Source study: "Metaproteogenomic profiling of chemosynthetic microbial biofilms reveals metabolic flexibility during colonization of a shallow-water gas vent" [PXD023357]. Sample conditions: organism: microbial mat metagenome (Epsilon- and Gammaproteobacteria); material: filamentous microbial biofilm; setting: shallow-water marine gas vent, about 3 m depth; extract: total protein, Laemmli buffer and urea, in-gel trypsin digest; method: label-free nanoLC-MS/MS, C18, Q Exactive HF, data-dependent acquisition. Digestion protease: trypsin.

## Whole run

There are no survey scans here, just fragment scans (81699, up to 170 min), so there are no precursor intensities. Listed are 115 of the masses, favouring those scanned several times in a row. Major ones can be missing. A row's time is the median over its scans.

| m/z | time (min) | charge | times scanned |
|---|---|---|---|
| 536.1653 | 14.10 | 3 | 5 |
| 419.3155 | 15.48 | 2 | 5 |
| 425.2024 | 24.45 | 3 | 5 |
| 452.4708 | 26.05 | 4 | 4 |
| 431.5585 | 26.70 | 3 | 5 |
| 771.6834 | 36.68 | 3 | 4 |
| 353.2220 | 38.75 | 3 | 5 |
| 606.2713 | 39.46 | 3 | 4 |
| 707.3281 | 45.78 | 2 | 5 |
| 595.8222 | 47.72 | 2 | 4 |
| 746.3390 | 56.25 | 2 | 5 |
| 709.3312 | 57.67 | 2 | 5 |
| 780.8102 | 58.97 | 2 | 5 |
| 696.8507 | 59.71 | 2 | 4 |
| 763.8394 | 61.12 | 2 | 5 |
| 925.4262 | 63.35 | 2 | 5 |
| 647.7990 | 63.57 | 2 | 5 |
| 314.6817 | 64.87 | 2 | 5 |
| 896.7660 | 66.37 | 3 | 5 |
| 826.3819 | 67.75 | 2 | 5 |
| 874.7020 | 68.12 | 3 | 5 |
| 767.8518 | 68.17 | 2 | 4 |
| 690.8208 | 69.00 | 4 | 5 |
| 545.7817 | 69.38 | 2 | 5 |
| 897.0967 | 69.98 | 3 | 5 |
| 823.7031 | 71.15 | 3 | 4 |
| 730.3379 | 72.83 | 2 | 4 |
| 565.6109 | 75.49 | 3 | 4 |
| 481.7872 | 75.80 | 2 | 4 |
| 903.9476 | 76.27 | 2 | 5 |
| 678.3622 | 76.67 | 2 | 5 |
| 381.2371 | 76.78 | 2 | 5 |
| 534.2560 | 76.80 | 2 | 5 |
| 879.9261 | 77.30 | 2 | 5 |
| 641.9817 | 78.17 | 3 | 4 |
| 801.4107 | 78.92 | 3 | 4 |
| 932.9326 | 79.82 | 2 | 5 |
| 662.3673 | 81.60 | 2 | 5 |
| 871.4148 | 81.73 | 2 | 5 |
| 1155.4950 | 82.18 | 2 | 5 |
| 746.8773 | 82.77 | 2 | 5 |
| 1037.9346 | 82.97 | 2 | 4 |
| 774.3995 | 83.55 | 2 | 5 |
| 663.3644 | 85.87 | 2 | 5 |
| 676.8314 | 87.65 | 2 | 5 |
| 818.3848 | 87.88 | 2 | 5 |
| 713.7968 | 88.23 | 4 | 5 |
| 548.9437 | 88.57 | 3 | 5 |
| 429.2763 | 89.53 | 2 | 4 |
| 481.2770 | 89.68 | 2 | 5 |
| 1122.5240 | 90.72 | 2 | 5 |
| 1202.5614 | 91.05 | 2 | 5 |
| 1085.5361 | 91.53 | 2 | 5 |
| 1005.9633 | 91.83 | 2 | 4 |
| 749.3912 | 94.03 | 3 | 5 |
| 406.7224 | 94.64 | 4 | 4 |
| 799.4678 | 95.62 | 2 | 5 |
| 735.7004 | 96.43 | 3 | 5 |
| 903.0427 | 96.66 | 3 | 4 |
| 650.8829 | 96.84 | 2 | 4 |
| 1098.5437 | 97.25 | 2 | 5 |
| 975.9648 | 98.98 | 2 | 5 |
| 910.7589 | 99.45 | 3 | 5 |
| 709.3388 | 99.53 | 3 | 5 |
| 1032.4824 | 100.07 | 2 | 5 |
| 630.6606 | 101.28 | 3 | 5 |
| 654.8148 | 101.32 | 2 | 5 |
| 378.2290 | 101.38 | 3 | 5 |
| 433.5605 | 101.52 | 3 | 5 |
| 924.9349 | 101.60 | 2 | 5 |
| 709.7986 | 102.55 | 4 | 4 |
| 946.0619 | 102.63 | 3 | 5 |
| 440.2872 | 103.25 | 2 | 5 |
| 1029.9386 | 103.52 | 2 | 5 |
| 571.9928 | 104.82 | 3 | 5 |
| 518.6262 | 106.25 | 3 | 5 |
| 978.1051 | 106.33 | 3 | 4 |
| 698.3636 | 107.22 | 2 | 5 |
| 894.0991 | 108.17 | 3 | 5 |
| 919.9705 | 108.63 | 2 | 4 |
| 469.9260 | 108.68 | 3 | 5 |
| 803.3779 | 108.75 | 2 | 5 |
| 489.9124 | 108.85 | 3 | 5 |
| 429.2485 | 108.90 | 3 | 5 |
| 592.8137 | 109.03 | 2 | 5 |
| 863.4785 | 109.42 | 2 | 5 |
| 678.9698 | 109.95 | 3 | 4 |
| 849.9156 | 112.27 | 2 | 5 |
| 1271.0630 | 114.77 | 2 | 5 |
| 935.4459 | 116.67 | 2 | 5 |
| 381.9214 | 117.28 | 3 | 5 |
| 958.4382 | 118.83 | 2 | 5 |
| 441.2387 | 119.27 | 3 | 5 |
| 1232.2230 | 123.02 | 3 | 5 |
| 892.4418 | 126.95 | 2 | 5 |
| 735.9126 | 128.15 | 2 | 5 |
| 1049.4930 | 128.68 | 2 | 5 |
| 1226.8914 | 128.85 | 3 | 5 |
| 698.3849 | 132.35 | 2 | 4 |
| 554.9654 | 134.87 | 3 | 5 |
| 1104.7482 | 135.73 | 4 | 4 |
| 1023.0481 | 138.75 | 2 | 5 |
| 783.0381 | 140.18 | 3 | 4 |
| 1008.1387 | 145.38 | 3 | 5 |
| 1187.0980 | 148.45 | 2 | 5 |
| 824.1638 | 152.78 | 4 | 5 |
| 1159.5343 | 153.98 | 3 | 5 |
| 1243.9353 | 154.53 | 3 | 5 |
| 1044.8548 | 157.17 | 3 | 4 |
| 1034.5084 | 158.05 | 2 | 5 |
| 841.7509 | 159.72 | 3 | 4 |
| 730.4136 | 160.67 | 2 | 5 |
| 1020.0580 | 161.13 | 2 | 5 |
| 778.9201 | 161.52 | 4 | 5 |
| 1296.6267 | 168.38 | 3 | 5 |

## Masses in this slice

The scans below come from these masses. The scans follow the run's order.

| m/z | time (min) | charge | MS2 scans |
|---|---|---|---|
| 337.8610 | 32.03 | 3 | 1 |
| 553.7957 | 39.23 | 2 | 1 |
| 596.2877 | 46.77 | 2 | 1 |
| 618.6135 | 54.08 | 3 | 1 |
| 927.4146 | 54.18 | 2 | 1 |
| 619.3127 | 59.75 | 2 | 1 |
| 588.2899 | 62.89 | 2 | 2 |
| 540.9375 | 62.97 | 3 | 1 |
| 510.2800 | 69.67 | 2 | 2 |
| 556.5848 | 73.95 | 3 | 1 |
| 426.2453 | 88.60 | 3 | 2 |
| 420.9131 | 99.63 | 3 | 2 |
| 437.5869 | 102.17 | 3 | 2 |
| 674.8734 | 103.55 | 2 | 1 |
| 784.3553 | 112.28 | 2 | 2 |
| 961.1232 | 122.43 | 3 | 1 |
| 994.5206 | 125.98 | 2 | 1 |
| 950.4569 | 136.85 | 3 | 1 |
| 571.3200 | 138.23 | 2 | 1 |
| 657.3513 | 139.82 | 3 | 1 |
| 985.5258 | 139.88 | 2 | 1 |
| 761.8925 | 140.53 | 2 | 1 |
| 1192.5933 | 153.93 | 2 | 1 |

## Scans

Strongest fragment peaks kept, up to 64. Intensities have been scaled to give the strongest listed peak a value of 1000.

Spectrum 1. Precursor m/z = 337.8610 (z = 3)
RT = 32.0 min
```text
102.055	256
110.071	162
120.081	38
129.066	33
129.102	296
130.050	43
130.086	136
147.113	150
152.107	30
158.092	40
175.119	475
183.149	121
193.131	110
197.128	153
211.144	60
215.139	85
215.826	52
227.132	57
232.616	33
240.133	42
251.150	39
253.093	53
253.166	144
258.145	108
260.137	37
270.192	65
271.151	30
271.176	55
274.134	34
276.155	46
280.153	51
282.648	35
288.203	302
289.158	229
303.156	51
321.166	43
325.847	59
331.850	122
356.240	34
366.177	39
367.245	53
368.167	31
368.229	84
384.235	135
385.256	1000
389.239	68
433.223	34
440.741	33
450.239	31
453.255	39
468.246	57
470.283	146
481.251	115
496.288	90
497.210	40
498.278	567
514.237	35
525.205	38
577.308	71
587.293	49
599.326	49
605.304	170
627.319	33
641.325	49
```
Call: LRNNEPIR - very high
Identified fragments: 102.055: E immonium | 158.092: y1-17 | 175.119: y1 | 183.149: internal PI-28 | 193.131: y3(2+) | 211.144: internal PI | 253.166: b2-17 | 270.192: b2 | 271.151: internal RN | 271.176: y2-17 | 288.203: y2 | 356.240: a3 | 367.245: y3-18 | 368.229: y3-17 | 384.235: b3 | 385.256: y3 | 440.741: y7-18(2+) | 470.283: a4 | 481.251: b4-17 | 496.288: y4-18 | 498.278: b4 | 514.237: internal RNNE | 599.326: a5 | 627.319: b5

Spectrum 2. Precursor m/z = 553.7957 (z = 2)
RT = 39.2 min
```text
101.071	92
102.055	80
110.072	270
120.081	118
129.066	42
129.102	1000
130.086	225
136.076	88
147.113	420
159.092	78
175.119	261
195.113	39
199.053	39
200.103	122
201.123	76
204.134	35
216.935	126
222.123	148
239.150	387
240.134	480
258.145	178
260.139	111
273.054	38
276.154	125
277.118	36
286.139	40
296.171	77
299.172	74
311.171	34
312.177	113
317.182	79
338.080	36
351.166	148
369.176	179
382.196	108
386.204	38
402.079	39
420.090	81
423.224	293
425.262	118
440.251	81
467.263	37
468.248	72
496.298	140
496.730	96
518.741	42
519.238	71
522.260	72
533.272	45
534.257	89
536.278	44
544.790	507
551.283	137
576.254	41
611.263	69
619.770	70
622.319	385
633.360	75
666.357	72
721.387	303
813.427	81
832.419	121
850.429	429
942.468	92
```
Call: QKEVAQFEK - very high
Identified fragments: 101.071: a1 | 102.055: E immonium | 120.081: F immonium | 129.102: y1-18 | 130.086: y1-17 | 147.113: y1 | 200.103: internal AQ | 239.150: b2-18 | 240.134: b2-17 | 258.145: y2-18 | 276.154: y2 | 277.118: internal FE | 299.172: internal VAQ | 369.176: b3-17 | 386.204: b3 | 423.224: y3 | 467.263: b4-18 | 468.248: b4-17 | 533.272: y4-18 | 534.257: y4-17 | 544.790: prec-18(2+) | 551.283: y4 | 622.319: y5 | 666.357: b6-18 | 721.387: y6 | 813.427: b7-18 | 832.419: y7-18 | 850.429: y7 | 942.468: b8-18

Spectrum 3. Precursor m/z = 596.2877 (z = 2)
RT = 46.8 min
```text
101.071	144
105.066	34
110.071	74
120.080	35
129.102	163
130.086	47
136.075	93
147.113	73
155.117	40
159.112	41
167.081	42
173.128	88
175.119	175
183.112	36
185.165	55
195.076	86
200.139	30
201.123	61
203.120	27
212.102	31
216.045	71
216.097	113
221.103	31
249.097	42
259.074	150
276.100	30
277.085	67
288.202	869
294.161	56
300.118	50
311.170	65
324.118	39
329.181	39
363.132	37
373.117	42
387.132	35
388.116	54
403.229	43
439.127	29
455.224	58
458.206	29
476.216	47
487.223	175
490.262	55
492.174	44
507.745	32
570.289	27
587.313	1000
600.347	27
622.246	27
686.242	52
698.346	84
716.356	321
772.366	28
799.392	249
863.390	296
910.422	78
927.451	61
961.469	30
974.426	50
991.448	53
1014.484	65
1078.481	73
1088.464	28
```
Call: LSQM(ox)EPSDLR - very high
Identified fragments: 101.071: Q immonium | 173.128: a2 | 175.119: y1 | 183.112: b2-18 | 201.123: b2 | 216.097: internal SQ | 259.074: internal M(ox)E-18 | 276.100: internal QM(ox) | 277.085: internal M(ox)E | 288.202: y2 | 294.161: y5(2+) | 300.118: internal PSD | 311.170: b3-18 | 329.181: b3 | 363.132: internal SQM(ox) | 403.229: y3 | 458.206: b4-18 | 476.216: b4 | 487.223: y8-18(2+) | 490.262: y4 | 492.174: internal SQM(ox)E | 570.289: y5-17 | 587.313: y5 | 698.346: y6-18 | 716.356: y6 | 799.392: y7-64 | 863.390: y7 | 927.451: y8-64 | 974.426: y8-17 | 991.448: y8 | 1014.484: y9-64 | 1078.481: y9

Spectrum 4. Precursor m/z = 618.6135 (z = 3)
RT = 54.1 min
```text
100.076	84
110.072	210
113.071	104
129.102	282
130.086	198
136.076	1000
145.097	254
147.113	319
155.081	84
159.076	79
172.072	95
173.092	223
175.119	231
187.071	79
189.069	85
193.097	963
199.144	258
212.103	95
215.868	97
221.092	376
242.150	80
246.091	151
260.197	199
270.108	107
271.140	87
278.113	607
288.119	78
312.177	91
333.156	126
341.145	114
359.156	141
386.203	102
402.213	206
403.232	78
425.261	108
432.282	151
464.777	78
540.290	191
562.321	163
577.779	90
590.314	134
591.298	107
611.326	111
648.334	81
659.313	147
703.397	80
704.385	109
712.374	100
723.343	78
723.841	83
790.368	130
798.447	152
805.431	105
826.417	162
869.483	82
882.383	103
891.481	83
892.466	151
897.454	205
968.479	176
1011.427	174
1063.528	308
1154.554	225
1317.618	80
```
Call: YGMGQYGEAANTAHQQK - very high
Identified fragments: 110.072: H immonium | 129.102: y1-18 | 130.086: y1-17 | 136.076: Y immonium | 145.097: internal TA-28 | 147.113: y1 | 155.081: internal TA-18 | 159.076: internal GE-28 | 173.092: internal TA | 187.071: internal GE | 189.069: internal GM | 193.097: a2 | 221.092: b2 | 246.091: internal GMG | 386.203: y3-17 | 403.232: y3 | 540.290: y4 | 577.779: y11(2+) | 611.326: y5 | 659.313: y12(2+) | 712.374: y6 | 723.343: y13(2+) | 723.841: y13(2+) iso1 | 826.417: y7 | 897.454: y8 | 1154.554: y11 | 1317.618: y12

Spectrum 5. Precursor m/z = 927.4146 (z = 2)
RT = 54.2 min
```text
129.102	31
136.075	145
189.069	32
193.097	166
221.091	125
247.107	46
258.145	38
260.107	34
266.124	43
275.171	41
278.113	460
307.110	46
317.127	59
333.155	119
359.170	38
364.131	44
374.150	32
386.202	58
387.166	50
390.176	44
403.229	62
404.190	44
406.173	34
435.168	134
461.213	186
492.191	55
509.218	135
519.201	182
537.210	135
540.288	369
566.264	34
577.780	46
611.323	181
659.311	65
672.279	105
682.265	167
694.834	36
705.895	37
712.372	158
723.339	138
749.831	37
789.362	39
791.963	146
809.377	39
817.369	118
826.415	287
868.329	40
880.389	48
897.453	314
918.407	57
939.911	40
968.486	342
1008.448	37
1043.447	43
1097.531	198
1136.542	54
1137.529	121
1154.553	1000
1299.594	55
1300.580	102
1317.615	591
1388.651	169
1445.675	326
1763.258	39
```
Same neutral mass as scan 4, at another charge and at about the same time. The peaks in common include that scan's y6, y7, y8, y11, y11(2+), y12, y12(2+) and y13(2+).
Call: YGMGQYGEAANTAHQQK - high
Identified fragments: 129.102: y1-18 | 136.075: Y immonium | 189.069: internal GM | 193.097: a2 | 221.091: b2 | 258.145: y2-17 | 266.124: internal HQ | 275.171: y2 | 317.127: internal MGQ | 374.150: internal GMGQ | 386.202: y3-17 | 403.229: y3 | 406.173: internal GQYG | 509.218: a5 | 519.201: b5-18 | 537.210: b5 | 540.288: y4 | 577.780: y11(2+) | 611.323: y5 | 659.311: y12(2+) | 682.265: b6-18 | 712.372: y6 | 723.339: y13(2+) | 817.369: y15(2+) | 826.415: y7 | 868.329: b8-18 | 897.453: y8 | 918.407: prec-18(2+) | 968.486: y9 | 1097.531: y10 | 1136.542: y11-18 | 1137.529: y11-17 | 1154.553: y11 | 1299.594: y12-18 | 1300.580: y12-17 | 1317.615: y12 | 1445.675: y13

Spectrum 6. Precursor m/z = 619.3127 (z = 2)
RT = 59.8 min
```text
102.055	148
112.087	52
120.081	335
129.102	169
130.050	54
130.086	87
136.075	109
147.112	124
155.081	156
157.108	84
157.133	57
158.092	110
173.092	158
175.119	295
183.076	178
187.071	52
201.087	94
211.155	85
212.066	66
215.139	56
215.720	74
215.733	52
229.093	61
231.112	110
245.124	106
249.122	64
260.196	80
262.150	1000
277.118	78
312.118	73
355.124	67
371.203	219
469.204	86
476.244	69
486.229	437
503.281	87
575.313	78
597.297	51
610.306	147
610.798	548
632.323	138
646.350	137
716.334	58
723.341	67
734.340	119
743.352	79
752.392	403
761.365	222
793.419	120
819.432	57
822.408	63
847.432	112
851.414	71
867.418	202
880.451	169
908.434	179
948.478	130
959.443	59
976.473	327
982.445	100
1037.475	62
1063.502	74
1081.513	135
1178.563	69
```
Call: RVDN(deam)FTIESR - very high
Identified fragments: 102.055: E immonium | 112.087: R-17 immonium | 120.081: F immonium | 157.108: y1-18 | 158.092: y1-17 | 175.119: y1 | 215.139: internal TI | 231.112: internal FT-18 | 245.124: y2-17 | 249.122: internal FT | 262.150: y2 | 371.203: b3 | 469.204: b4-17 | 486.229: b4 | 610.306: prec-18(2+) | 610.798: prec-17(2+) | 716.334: b6-18 | 734.340: b6 | 752.392: y6 | 819.432: a7 | 847.432: b7 | 867.418: y7 | 948.478: a8 | 959.443: b8-17 | 976.473: b8 | 982.445: y8 | 1063.502: b9 | 1081.513: y9

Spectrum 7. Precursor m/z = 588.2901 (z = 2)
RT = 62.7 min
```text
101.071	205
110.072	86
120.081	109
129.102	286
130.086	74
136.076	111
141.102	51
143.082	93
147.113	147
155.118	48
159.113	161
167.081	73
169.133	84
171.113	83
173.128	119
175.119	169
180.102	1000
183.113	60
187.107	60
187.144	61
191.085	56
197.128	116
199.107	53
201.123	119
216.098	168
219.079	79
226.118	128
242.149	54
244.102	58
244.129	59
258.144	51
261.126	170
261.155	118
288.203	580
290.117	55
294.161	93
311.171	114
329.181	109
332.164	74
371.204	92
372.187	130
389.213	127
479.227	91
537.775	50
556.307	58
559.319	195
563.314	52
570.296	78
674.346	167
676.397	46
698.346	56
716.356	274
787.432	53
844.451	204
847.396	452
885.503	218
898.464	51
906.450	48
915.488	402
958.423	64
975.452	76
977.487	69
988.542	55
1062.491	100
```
Compared with scan 3, the neutral mass is about 16.00 Da lighter. The peaks in common include that scan's b2, b3, y1, y2, y5(2+) and y6. Shifted by that mass: scan 3's y7 to 847.396, y8 to 975.452, y9 to 1062.491.
Call: LSQMEPSDLR - very high
Identified fragments: 101.071: Q immonium | 173.128: a2 | 175.119: y1 | 183.113: b2-18 | 201.123: b2 | 288.203: y2 | 294.161: y5(2+) | 311.171: b3-18 | 329.181: b3 | 479.227: y8-18(2+) | 698.346: y6-18 | 716.356: y6 | 847.396: y7 | 958.423: y8-17 | 975.452: y8 | 1062.491: y9

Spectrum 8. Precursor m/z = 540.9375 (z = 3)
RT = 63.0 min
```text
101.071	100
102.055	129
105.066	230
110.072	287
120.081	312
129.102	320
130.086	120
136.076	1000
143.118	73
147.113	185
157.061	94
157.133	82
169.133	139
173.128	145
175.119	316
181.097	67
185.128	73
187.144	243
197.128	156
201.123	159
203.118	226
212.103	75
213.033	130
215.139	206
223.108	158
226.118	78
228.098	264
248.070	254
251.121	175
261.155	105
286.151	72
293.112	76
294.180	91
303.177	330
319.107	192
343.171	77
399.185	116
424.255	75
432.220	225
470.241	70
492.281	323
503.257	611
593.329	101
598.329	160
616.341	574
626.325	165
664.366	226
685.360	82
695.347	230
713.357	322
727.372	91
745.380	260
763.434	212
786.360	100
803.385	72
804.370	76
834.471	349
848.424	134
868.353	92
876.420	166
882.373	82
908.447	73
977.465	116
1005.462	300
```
Call: GERPSVSYELAEQR - very high
Identified fragments: 101.071: Q immonium | 102.055: E immonium | 136.076: Y immonium | 157.133: internal LA-28 | 175.119: y1 | 185.128: internal LA | 212.103: b4-17(2+) | 286.151: y2-17 | 293.112: internal YE | 303.177: y2 | 343.171: b3 | 432.220: y3 | 503.257: y4 | 598.329: y5-18 | 616.341: y5 | 626.325: b6 | 685.360: a7 | 695.347: b7-18 | 713.357: b7 | 727.372: y6-18 | 745.380: y6 | 848.424: a8 | 876.420: b8 | 908.447: y7 | 977.465: y8-18 | 1005.462: b9

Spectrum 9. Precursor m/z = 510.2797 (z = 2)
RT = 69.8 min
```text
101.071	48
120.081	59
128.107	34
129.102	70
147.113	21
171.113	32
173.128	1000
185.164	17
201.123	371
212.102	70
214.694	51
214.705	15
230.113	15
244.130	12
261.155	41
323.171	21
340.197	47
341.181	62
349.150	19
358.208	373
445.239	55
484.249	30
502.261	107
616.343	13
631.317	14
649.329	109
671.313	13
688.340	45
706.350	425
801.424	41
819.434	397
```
Call: TVIGYGAPNK - very high
Identified fragments: 129.102: y1-18 | 147.113: y1 | 171.113: internal IG | 173.128: a2 | 201.123: b2 | 212.102: internal PN | 244.130: y2-17 | 261.155: y2 | 340.197: y3-18 | 341.181: y3-17 | 349.150: internal GYGA | 358.208: y3 | 649.329: y6 | 706.350: y7 | 819.434: y8

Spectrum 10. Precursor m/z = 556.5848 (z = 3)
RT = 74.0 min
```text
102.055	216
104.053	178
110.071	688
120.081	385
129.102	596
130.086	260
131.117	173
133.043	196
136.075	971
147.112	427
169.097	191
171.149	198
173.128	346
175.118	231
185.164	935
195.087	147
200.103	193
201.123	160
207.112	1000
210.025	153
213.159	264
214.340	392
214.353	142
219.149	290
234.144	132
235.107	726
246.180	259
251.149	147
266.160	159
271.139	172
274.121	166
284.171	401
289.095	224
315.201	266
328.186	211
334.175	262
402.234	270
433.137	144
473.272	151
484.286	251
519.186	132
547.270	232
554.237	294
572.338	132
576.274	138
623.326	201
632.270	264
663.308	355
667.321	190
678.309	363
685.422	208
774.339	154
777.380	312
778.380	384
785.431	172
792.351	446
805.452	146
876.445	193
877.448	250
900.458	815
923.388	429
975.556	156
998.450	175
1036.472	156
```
Call: IC(cam)QTEIMESYEHK - very high
Identified fragments: 102.055: E immonium | 104.053: M immonium | 110.071: H immonium | 129.102: y1-18 | 130.086: y1-17 | 133.043: C(cam) immonium | 136.075: Y immonium | 147.112: y1 | 207.112: y3(2+) | 266.160: y2-18 | 274.121: b2 | 284.171: y2 | 519.186: internal C(cam)QTE | 576.274: y4 | 632.270: b5 | 663.308: y5 | 774.339: y6-18 | 792.351: y6 | 923.388: y7 | 1036.472: y8
Likely also present: AYVVMGEDVK (2+, m/z 555.78): 235.107: b2 | 246.180: y2 | 334.175: b3 | 547.270: y5 | 678.309: y6 | 777.380: y7 | 876.445: y8

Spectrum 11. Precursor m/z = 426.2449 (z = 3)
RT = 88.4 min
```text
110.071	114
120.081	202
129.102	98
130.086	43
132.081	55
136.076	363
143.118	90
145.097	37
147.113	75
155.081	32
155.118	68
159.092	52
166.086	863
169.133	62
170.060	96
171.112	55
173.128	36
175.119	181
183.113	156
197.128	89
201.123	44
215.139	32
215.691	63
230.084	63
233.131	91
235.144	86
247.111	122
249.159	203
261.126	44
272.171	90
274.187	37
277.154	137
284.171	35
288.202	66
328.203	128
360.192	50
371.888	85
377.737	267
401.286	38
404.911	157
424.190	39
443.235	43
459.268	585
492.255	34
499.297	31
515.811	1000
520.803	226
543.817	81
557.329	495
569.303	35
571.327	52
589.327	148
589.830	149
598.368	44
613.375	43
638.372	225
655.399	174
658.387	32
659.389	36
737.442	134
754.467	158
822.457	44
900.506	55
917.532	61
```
Call: VM(ox)LYVGGLRPR - very high
Identified fragments: 136.076: Y immonium | 143.118: internal GL-28 | 171.112: internal GL | 175.119: y1 | 183.113: b2-64 | 233.131: internal M(ox)L-28 | 247.111: b2 | 249.159: internal LY-28 | 261.126: internal M(ox)L | 272.171: y2 | 277.154: internal LY | 328.203: y6(2+) | 360.192: b3 | 377.737: y7(2+) | 404.911: prec-64(3+) | 424.190: internal M(ox)LY | 459.268: y8(2+) | 515.811: y9(2+) | 557.329: y10-64(2+) | 589.327: y10(2+) | 589.830: y10(2+) iso1 | 638.372: y6-17 | 655.399: y6 | 737.442: y7-17 | 754.467: y7 | 900.506: y8-17 | 917.532: y8

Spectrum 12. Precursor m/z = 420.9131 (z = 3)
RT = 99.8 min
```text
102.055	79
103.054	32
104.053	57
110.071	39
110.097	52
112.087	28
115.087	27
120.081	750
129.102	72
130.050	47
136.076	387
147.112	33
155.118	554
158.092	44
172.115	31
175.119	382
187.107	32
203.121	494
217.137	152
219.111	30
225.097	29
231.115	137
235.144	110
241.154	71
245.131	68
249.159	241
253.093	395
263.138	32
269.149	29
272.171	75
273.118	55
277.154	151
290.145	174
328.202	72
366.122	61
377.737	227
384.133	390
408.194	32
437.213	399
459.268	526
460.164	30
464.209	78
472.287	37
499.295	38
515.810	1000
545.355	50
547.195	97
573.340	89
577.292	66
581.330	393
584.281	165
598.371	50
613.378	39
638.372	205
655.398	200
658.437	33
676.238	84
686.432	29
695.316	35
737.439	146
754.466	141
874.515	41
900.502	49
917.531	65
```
Relative to scan 11, the neutral mass is about 16.00 Da lighter. Recurring here: that scan's y2, y6, y6(2+), y7, y7(2+), y8, y8(2+) and y9(2+). Shifted by that mass, divided by the ion's charge: scan 11's b2 to 231.115, y10(2+) to 581.330.
Call: VMLYVGGLRPR - very high
Identified fragments: 104.053: M immonium | 112.087: R-17 immonium | 136.076: Y immonium | 158.092: y1-17 | 175.119: y1 | 203.121: a2 | 217.137: internal ML-28 | 231.115: b2 | 235.144: internal YV-28 | 245.131: internal ML | 249.159: internal LY-28 | 263.138: internal YV | 272.171: y2 | 277.154: internal LY | 328.202: y6(2+) | 377.737: y7(2+) | 408.194: internal MLY | 459.268: y8(2+) | 515.810: y9(2+) | 581.330: y10(2+) | 598.371: y5 | 638.372: y6-17 | 655.398: y6 | 737.439: y7-17 | 754.466: y7 | 900.502: y8-17 | 917.531: y8

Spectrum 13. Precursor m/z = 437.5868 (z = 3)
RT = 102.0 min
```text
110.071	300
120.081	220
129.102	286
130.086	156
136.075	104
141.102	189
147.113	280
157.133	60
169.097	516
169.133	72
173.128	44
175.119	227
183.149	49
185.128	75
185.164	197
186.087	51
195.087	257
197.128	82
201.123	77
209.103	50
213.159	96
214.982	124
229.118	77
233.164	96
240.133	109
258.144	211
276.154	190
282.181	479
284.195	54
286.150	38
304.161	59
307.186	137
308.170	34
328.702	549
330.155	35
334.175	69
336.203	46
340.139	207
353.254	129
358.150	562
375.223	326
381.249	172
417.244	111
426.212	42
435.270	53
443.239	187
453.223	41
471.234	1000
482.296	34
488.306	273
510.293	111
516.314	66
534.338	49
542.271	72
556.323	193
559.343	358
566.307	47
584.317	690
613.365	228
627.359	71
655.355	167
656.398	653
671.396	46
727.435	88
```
Call: HGYLLAPAIVEK - very high
Identified fragments: 110.071: H immonium | 129.102: y1-18 | 130.086: y1-17 | 136.075: Y immonium | 141.102: internal AP-28 | 147.113: y1 | 157.133: internal LA-28 | 169.097: internal AP | 185.128: internal LA | 185.164: internal IV-28 | 195.087: b2 | 201.123: internal VE-28 | 213.159: internal IV | 229.118: internal VE | 240.133: internal APA | 258.144: y2-18 | 276.154: y2 | 282.181: internal LAP | 284.195: internal AIV | 328.702: y6(2+) | 330.155: a3 | 334.175: internal GYL | 340.139: b3-18 | 358.150: b3 | 375.223: y3 | 381.249: internal PAIV | 443.239: a4 | 453.223: b4-18 | 471.234: b4 | 488.306: y4 | 510.293: internal PAIVE | 556.323: a5 | 559.343: y5 | 566.307: b5-18 | 584.317: b5 | 627.359: a6 | 655.355: b6 | 656.398: y6 | 727.435: y7

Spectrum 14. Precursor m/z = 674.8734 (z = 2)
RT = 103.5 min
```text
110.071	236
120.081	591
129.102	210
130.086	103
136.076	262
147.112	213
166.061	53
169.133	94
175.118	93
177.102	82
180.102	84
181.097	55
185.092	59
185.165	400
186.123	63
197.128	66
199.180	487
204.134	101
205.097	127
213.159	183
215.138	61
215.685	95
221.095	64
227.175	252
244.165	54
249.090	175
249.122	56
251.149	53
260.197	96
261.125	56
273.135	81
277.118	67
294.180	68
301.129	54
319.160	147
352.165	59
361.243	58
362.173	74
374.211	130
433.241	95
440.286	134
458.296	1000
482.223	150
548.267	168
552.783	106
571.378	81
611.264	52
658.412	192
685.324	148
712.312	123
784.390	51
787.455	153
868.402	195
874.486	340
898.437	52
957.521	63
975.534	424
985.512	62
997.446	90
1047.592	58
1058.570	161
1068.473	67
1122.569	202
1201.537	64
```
Call: LLM(ox)TSESIPTLK - very high
Identified fragments: 129.102: y1-18 | 130.086: y1-17 | 147.112: y1 | 197.128: internal TL-18 | 199.180: a2 | 215.138: internal TL | 221.095: internal M(ox)T-28 | 227.175: b2 | 249.090: internal M(ox)T | 260.197: y2 | 261.125: internal LM(ox) | 361.243: y3 | 362.173: internal LM(ox)T | 374.211: b3 | 440.286: y4-18 | 458.296: y4 | 552.783: y10-18(2+) | 571.378: y5 | 658.412: y6 | 787.455: y7 | 874.486: y8 | 957.521: y9-18 | 975.534: y9 | 1058.570: y10-64 | 1122.569: y10

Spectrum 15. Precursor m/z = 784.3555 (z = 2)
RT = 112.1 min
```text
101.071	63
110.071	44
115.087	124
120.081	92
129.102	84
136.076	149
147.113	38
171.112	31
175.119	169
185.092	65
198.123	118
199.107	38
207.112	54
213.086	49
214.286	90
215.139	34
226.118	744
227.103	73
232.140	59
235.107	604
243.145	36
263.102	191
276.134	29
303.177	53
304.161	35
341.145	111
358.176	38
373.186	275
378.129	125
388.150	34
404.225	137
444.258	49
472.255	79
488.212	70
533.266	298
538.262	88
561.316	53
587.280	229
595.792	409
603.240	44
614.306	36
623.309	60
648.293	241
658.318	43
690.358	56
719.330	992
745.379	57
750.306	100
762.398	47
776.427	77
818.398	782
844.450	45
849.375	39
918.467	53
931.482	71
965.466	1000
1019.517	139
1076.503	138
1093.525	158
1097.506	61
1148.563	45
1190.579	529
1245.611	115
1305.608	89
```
Call: DFDPQFVADETAGR - very high
Identified fragments: 101.071: Q immonium | 120.081: F immonium | 171.112: internal VA | 175.119: y1 | 185.092: internal DP-28 | 198.123: internal PQ-28 | 213.086: internal DP | 226.118: internal PQ | 232.140: y2 | 235.107: a2 | 263.102: b2 | 276.134: internal QF | 303.177: y3 | 341.145: internal DPQ | 373.186: internal PQF | 378.129: b3 | 404.225: y4 | 472.255: internal PQFV | 488.212: internal FDPQ | 533.266: y5 | 538.262: y10-18(2+) | 587.280: y11-17(2+) | 595.792: y11(2+) | 603.240: b5 | 648.293: y6 | 658.318: internal PQFVAD | 719.330: y7 | 750.306: b6 | 818.398: y8 | 849.375: b7 | 965.466: y9 | 1076.503: y10-17 | 1093.525: y10 | 1190.579: y11 | 1305.608: y12

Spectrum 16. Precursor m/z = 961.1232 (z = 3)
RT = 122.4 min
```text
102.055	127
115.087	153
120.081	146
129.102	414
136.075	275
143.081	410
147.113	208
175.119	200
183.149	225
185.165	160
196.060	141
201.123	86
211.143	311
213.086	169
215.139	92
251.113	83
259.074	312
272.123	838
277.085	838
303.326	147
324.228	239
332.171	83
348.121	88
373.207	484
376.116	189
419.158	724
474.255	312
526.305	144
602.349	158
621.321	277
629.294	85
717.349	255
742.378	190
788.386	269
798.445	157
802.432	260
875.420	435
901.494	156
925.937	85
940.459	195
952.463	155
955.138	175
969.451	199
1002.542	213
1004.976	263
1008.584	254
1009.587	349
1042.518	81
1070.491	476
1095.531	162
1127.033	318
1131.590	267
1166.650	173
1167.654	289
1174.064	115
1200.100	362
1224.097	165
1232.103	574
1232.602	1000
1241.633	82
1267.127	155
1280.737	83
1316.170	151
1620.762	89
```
Call: AAEM(ox)PIIMASTEGGM(ox)DIETVAEKTPEK - very high
Identified fragments: 102.055: E immonium | 115.087: a2 | 129.102: y1-18 | 143.081: b2 | 147.113: y1 | 183.149: internal PI-28 | 201.123: internal TV | 211.143: internal PI | 259.074: internal EM(ox)-18 | 272.123: b3 | 277.085: internal EM(ox) | 324.228: internal PII | 348.121: internal AEM(ox) | 373.207: y3 | 419.158: b4 | 474.255: y4 | 526.305: internal PIIMA | 602.349: y5 | 629.294: b6 | 742.378: b7 | 802.432: y7 | 875.420: y16(2+) | 901.494: y8 | 925.937: y17(2+) | 969.451: y18(2+) | 1002.542: y9 | 1004.976: y19(2+) | 1070.491: y20(2+) | 1127.033: y21(2+) | 1131.590: y10 | 1200.100: y23-64(2+) | 1232.103: y23(2+) | 1232.602: y23(2+) iso1 | 1620.762: y15

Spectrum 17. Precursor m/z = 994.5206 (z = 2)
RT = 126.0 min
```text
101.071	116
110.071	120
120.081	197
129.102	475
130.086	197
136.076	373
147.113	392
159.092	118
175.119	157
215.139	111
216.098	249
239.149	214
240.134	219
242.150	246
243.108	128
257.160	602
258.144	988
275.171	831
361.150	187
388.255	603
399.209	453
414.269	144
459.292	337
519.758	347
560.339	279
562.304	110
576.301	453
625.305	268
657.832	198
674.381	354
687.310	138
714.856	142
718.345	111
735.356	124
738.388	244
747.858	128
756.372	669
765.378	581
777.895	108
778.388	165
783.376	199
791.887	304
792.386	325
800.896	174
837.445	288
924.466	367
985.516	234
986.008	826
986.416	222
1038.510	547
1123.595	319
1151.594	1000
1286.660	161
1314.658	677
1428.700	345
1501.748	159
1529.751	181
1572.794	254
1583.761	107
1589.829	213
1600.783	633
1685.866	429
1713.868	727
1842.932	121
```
Call: NQRPELWNIYNTAIQK - very high
Identified fragments: 101.071: Q immonium | 129.102: y1-18 | 130.086: y1-17 | 136.076: Y immonium | 147.113: y1 | 159.092: W immonium | 216.098: internal NT | 242.150: internal IQ | 243.108: b2 | 257.160: y2-18 | 258.144: y2-17 | 275.171: y2 | 388.255: y3 | 399.209: b3 | 459.292: y4 | 519.758: b8(2+) | 560.339: y5 | 576.301: b9(2+) | 625.305: b5 | 657.832: b10(2+) | 674.381: y6 | 714.856: b11(2+) | 738.388: b6 | 756.372: b12-18(2+) | 765.378: b12(2+) | 791.887: b13-18(2+) | 792.386: b13-17(2+) | 800.896: b13(2+) | 837.445: y7 | 924.466: b7 | 985.516: prec-18(2+) | 986.008: prec-17(2+) | 1038.510: b8 | 1123.595: a9 | 1151.594: b9 | 1286.660: a10 | 1314.658: b10 | 1428.700: b11 | 1501.748: a12 | 1529.751: b12 | 1572.794: y13-17 | 1583.761: b13-17 | 1589.829: y13 | 1600.783: b13 | 1685.866: a14 | 1713.868: b14

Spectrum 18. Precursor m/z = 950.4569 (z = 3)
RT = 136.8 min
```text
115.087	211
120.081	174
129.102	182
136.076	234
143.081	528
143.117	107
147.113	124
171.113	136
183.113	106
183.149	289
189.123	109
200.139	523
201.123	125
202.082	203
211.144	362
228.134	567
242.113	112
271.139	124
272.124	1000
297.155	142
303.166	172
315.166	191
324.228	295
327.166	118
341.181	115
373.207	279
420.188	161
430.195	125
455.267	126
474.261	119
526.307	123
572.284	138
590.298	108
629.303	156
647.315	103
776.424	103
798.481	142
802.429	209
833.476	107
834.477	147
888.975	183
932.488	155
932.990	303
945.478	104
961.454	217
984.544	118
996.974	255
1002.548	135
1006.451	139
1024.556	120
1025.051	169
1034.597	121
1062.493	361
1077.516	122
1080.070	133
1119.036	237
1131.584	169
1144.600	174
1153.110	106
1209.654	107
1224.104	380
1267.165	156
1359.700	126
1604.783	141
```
Relative to scan 16, this peptide measures about 32.00 Da lighter. Recurring here: that scan's b2, b3, y1, y3, y7, y9 and y10.
Call: AAEMPIIMASTEGGMDIETVAEKTPEK - very high
Identified fragments: 115.087: a2 | 129.102: y1-18 | 143.081: b2 | 147.113: y1 | 272.124: b3 | 324.228: internal PII | 373.207: y3 | 455.267: internal MPII | 526.307: internal PIIMA | 802.429: y7 | 961.454: y18(2+) | 996.974: y19(2+) | 1002.548: y9 | 1062.493: y20(2+) | 1119.036: y21(2+) | 1131.584: y10 | 1224.104: y23(2+) | 1359.700: y12 | 1604.783: y15

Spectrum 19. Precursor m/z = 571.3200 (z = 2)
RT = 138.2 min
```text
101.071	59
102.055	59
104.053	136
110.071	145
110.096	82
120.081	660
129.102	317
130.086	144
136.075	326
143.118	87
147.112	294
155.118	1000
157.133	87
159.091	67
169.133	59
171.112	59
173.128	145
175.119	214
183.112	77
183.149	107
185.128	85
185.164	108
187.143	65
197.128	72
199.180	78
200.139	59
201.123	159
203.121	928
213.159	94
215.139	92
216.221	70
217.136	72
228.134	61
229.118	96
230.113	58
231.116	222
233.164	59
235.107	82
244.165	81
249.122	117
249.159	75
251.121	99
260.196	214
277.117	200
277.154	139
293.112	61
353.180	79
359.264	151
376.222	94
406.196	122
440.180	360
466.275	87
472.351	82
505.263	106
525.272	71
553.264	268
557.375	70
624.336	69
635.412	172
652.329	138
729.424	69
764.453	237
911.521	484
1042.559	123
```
Call: VMFEYLVIK - very high
Identified fragments: 102.055: E immonium | 104.053: M immonium | 120.081: F immonium | 129.102: y1-18 | 130.086: y1-17 | 136.075: Y immonium | 147.112: y1 | 185.164: internal LV-28 | 203.121: a2 | 213.159: internal LV | 231.116: b2 | 249.122: internal FE-28 | 249.159: internal YL-28 | 260.196: y2 | 277.117: internal FE | 277.154: internal YL | 293.112: internal EY | 359.264: y3 | 376.222: internal YLV | 406.196: internal EYL | 440.180: internal FEY | 472.351: y4 | 505.263: internal EYLV | 553.264: internal FEYL | 635.412: y5 | 764.453: y6 | 911.521: y7 | 1042.559: y8

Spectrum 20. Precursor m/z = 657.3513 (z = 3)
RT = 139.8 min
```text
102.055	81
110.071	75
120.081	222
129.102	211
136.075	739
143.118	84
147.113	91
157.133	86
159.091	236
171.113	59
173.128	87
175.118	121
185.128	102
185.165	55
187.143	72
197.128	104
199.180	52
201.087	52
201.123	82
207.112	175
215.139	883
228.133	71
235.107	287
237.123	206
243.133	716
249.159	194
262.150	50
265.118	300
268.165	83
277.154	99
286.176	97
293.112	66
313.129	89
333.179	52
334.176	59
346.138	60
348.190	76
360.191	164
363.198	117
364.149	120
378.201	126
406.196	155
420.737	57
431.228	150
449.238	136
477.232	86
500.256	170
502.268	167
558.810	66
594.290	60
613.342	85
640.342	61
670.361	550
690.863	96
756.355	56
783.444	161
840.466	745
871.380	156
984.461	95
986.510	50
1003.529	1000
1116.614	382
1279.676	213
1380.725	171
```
Call: IEYALTYIYGIGLHTSR - very high
Identified fragments: 102.055: E immonium | 110.071: H immonium | 136.075: Y immonium | 143.118: internal GI-28 | 157.133: internal AL-28 | 171.113: internal GI | 175.118: y1 | 185.128: internal AL | 207.112: internal YA-28 | 215.139: a2 | 228.133: internal GIG | 235.107: internal YA | 237.123: internal TY-28 | 243.133: b2 | 249.159: internal YI-28 | 262.150: y2 | 265.118: internal TY | 268.165: internal ALT-18 | 277.154: internal YI | 286.176: internal ALT | 293.112: internal EY | 334.176: internal IYG | 346.138: internal EYA-18 | 348.190: internal YAL | 363.198: y3 | 364.149: internal EYA | 378.201: a3 | 406.196: b3 | 420.737: y8(2+) | 449.238: a4 | 477.232: b4 | 500.256: y4 | 502.268: y9(2+) | 558.810: y10(2+) | 613.342: y5 | 640.342: y11(2+) | 670.361: y6 | 690.863: y12(2+) | 783.444: y7 | 840.466: y8 | 986.510: y9-17 | 1003.529: y9 | 1116.614: y10 | 1279.676: y11 | 1380.725: y12

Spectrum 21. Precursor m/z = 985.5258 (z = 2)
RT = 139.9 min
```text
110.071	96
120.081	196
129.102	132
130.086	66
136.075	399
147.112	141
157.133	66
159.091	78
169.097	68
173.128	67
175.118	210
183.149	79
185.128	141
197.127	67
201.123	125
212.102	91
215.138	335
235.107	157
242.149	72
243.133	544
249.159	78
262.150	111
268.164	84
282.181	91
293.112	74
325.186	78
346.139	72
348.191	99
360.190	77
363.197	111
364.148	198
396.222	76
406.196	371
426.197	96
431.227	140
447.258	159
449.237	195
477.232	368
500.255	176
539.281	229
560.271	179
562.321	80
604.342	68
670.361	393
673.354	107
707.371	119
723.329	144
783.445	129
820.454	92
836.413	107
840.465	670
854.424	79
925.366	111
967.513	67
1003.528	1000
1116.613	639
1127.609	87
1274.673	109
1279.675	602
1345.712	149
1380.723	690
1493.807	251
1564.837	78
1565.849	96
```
Same neutral mass as scan 20, at another charge and at about the same time. Shared peaks include that scan's y4, y6, y7, y8, y9, y10, y11 and y12.
Call: IEYALTYIYGIGLHTSR - very high
Identified fragments: 110.071: H immonium | 136.075: Y immonium | 157.133: internal AL-28 | 175.118: y1 | 185.128: internal AL | 215.138: a2 | 235.107: internal YA | 243.133: b2 | 262.150: y2 | 293.112: internal EY | 346.139: internal EYA-18 | 348.191: internal YAL | 363.197: y3 | 364.148: internal EYA | 406.196: b3 | 447.258: internal IYGI | 449.237: a4 | 477.232: b4 | 500.255: y4 | 670.361: y6 | 673.354: b6-18 | 783.445: y7 | 836.413: b7-18 | 840.465: y8 | 854.424: b7 | 967.513: b8 | 1003.528: y9 | 1116.613: y10 | 1279.675: y11 | 1380.723: y12 | 1493.807: y13 | 1564.837: y14 | 1565.849: y14 iso1

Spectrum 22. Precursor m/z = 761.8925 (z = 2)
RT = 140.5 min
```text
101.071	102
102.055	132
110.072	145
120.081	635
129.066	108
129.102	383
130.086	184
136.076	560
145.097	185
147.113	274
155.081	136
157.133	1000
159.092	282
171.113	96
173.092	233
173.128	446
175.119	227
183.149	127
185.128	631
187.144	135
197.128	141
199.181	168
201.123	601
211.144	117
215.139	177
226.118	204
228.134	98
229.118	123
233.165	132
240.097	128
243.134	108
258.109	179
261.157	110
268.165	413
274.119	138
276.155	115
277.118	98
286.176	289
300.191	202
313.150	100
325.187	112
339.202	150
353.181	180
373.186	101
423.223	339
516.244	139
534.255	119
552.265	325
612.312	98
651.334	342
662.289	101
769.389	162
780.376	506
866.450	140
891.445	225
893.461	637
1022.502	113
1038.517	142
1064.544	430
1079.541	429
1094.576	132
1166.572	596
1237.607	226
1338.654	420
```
Call: AITASWLEVEFEK - very high
Identified fragments: 102.055: E immonium | 120.081: F immonium | 129.102: y1-18 | 130.086: y1-17 | 145.097: internal TA-28 | 147.113: y1 | 155.081: internal TA-18 | 157.133: a2 | 159.092: W immonium | 173.092: internal TA | 185.128: b2 | 187.144: internal IT-28 | 197.128: internal IT-18 | 201.123: internal EV-28 | 215.139: internal IT | 229.118: internal EV | 243.134: internal LE | 268.165: b3-18 | 274.119: internal SW | 276.155: y2 | 277.118: internal EF | 286.176: b3 | 339.202: b4-18 | 423.223: y3 | 516.244: internal SWLE | 534.255: y4-18 | 552.265: y4 | 612.312: b6-18 | 651.334: y5 | 780.376: y6 | 893.461: y7 | 1079.541: y8 | 1166.572: y9 | 1237.607: y10 | 1338.654: y11

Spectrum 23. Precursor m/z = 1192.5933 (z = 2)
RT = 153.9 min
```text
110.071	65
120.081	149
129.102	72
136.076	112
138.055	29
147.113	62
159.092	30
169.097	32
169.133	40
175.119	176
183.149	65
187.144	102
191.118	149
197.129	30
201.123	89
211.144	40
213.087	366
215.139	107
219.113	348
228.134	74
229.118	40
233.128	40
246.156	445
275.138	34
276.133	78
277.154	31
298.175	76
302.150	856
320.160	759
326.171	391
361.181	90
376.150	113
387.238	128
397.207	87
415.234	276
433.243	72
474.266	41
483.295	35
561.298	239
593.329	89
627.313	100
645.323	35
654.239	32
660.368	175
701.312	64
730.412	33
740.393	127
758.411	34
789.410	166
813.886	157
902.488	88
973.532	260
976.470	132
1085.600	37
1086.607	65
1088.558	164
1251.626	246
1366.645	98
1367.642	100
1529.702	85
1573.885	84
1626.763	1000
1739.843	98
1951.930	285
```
Call: AFTLPDLPYDYDALEVSIDAR - high
Identified fragments: 120.081: F immonium | 136.076: Y immonium | 175.119: y1 | 183.149: internal LP-28 | 187.144: internal TL-28 | 191.118: a2 | 197.129: internal TL-18 | 201.123: internal SI | 211.144: internal LP | 213.087: internal PD | 215.139: internal TL | 219.113: b2 | 229.118: internal DL | 246.156: y2 | 302.150: b3-18 | 320.160: b3 | 326.171: internal LPD | 361.181: y3 | 376.150: internal PYD | 415.234: b4-18 | 433.243: b4 | 474.266: y4 | 561.298: y5 | 627.313: b6-18 | 645.323: b6 | 654.239: internal PYDYD | 660.368: y6 | 701.312: internal PDLPYD | 730.412: a7 | 740.393: b7-18 | 758.411: b7 | 789.410: y7 | 813.886: y14(2+) | 902.488: y8 | 973.532: y9 | 976.470: y17(2+) | 1088.558: y10 | 1251.626: y11 | 1366.645: y12 | 1367.642: y12 iso1 | 1529.702: y13 | 1626.763: y14 | 1739.843: y15 | 1951.930: y17

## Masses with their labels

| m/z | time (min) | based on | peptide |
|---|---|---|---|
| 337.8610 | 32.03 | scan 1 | LRNNEPIR |
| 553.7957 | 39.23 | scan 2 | QKEVAQFEK |
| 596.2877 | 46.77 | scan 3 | LSQM(ox)EPSDLR |
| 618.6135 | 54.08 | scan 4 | YGMGQYGEAANTAHQQK |
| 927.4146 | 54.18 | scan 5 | YGMGQYGEAANTAHQQK |
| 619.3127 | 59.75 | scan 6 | RVDN(deam)FTIESR |
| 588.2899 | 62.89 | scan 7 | LSQMEPSDLR |
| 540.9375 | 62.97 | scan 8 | GERPSVSYELAEQR |
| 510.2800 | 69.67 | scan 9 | TVIGYGAPNK |
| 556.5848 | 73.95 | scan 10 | IC(cam)QTEIMESYEHK |
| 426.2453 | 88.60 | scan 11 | VM(ox)LYVGGLRPR |
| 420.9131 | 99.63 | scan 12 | VMLYVGGLRPR |
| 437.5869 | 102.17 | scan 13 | HGYLLAPAIVEK |
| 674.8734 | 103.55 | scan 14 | LLM(ox)TSESIPTLK |
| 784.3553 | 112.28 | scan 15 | DFDPQFVADETAGR |
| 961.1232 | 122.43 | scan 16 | AAEM(ox)PIIMASTEGGM(ox)DIETVAEKTPEK |
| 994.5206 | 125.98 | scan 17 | NQRPELWNIYNTAIQK |
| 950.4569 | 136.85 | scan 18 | AAEMPIIMASTEGGMDIETVAEKTPEK |
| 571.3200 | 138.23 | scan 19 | VMFEYLVIK |
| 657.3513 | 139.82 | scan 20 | IEYALTYIYGIGLHTSR |
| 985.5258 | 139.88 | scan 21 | IEYALTYIYGIGLHTSR |
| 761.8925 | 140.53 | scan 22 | AITASWLEVEFEK |
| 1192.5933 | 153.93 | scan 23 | AFTLPDLPYDYDALEVSIDAR |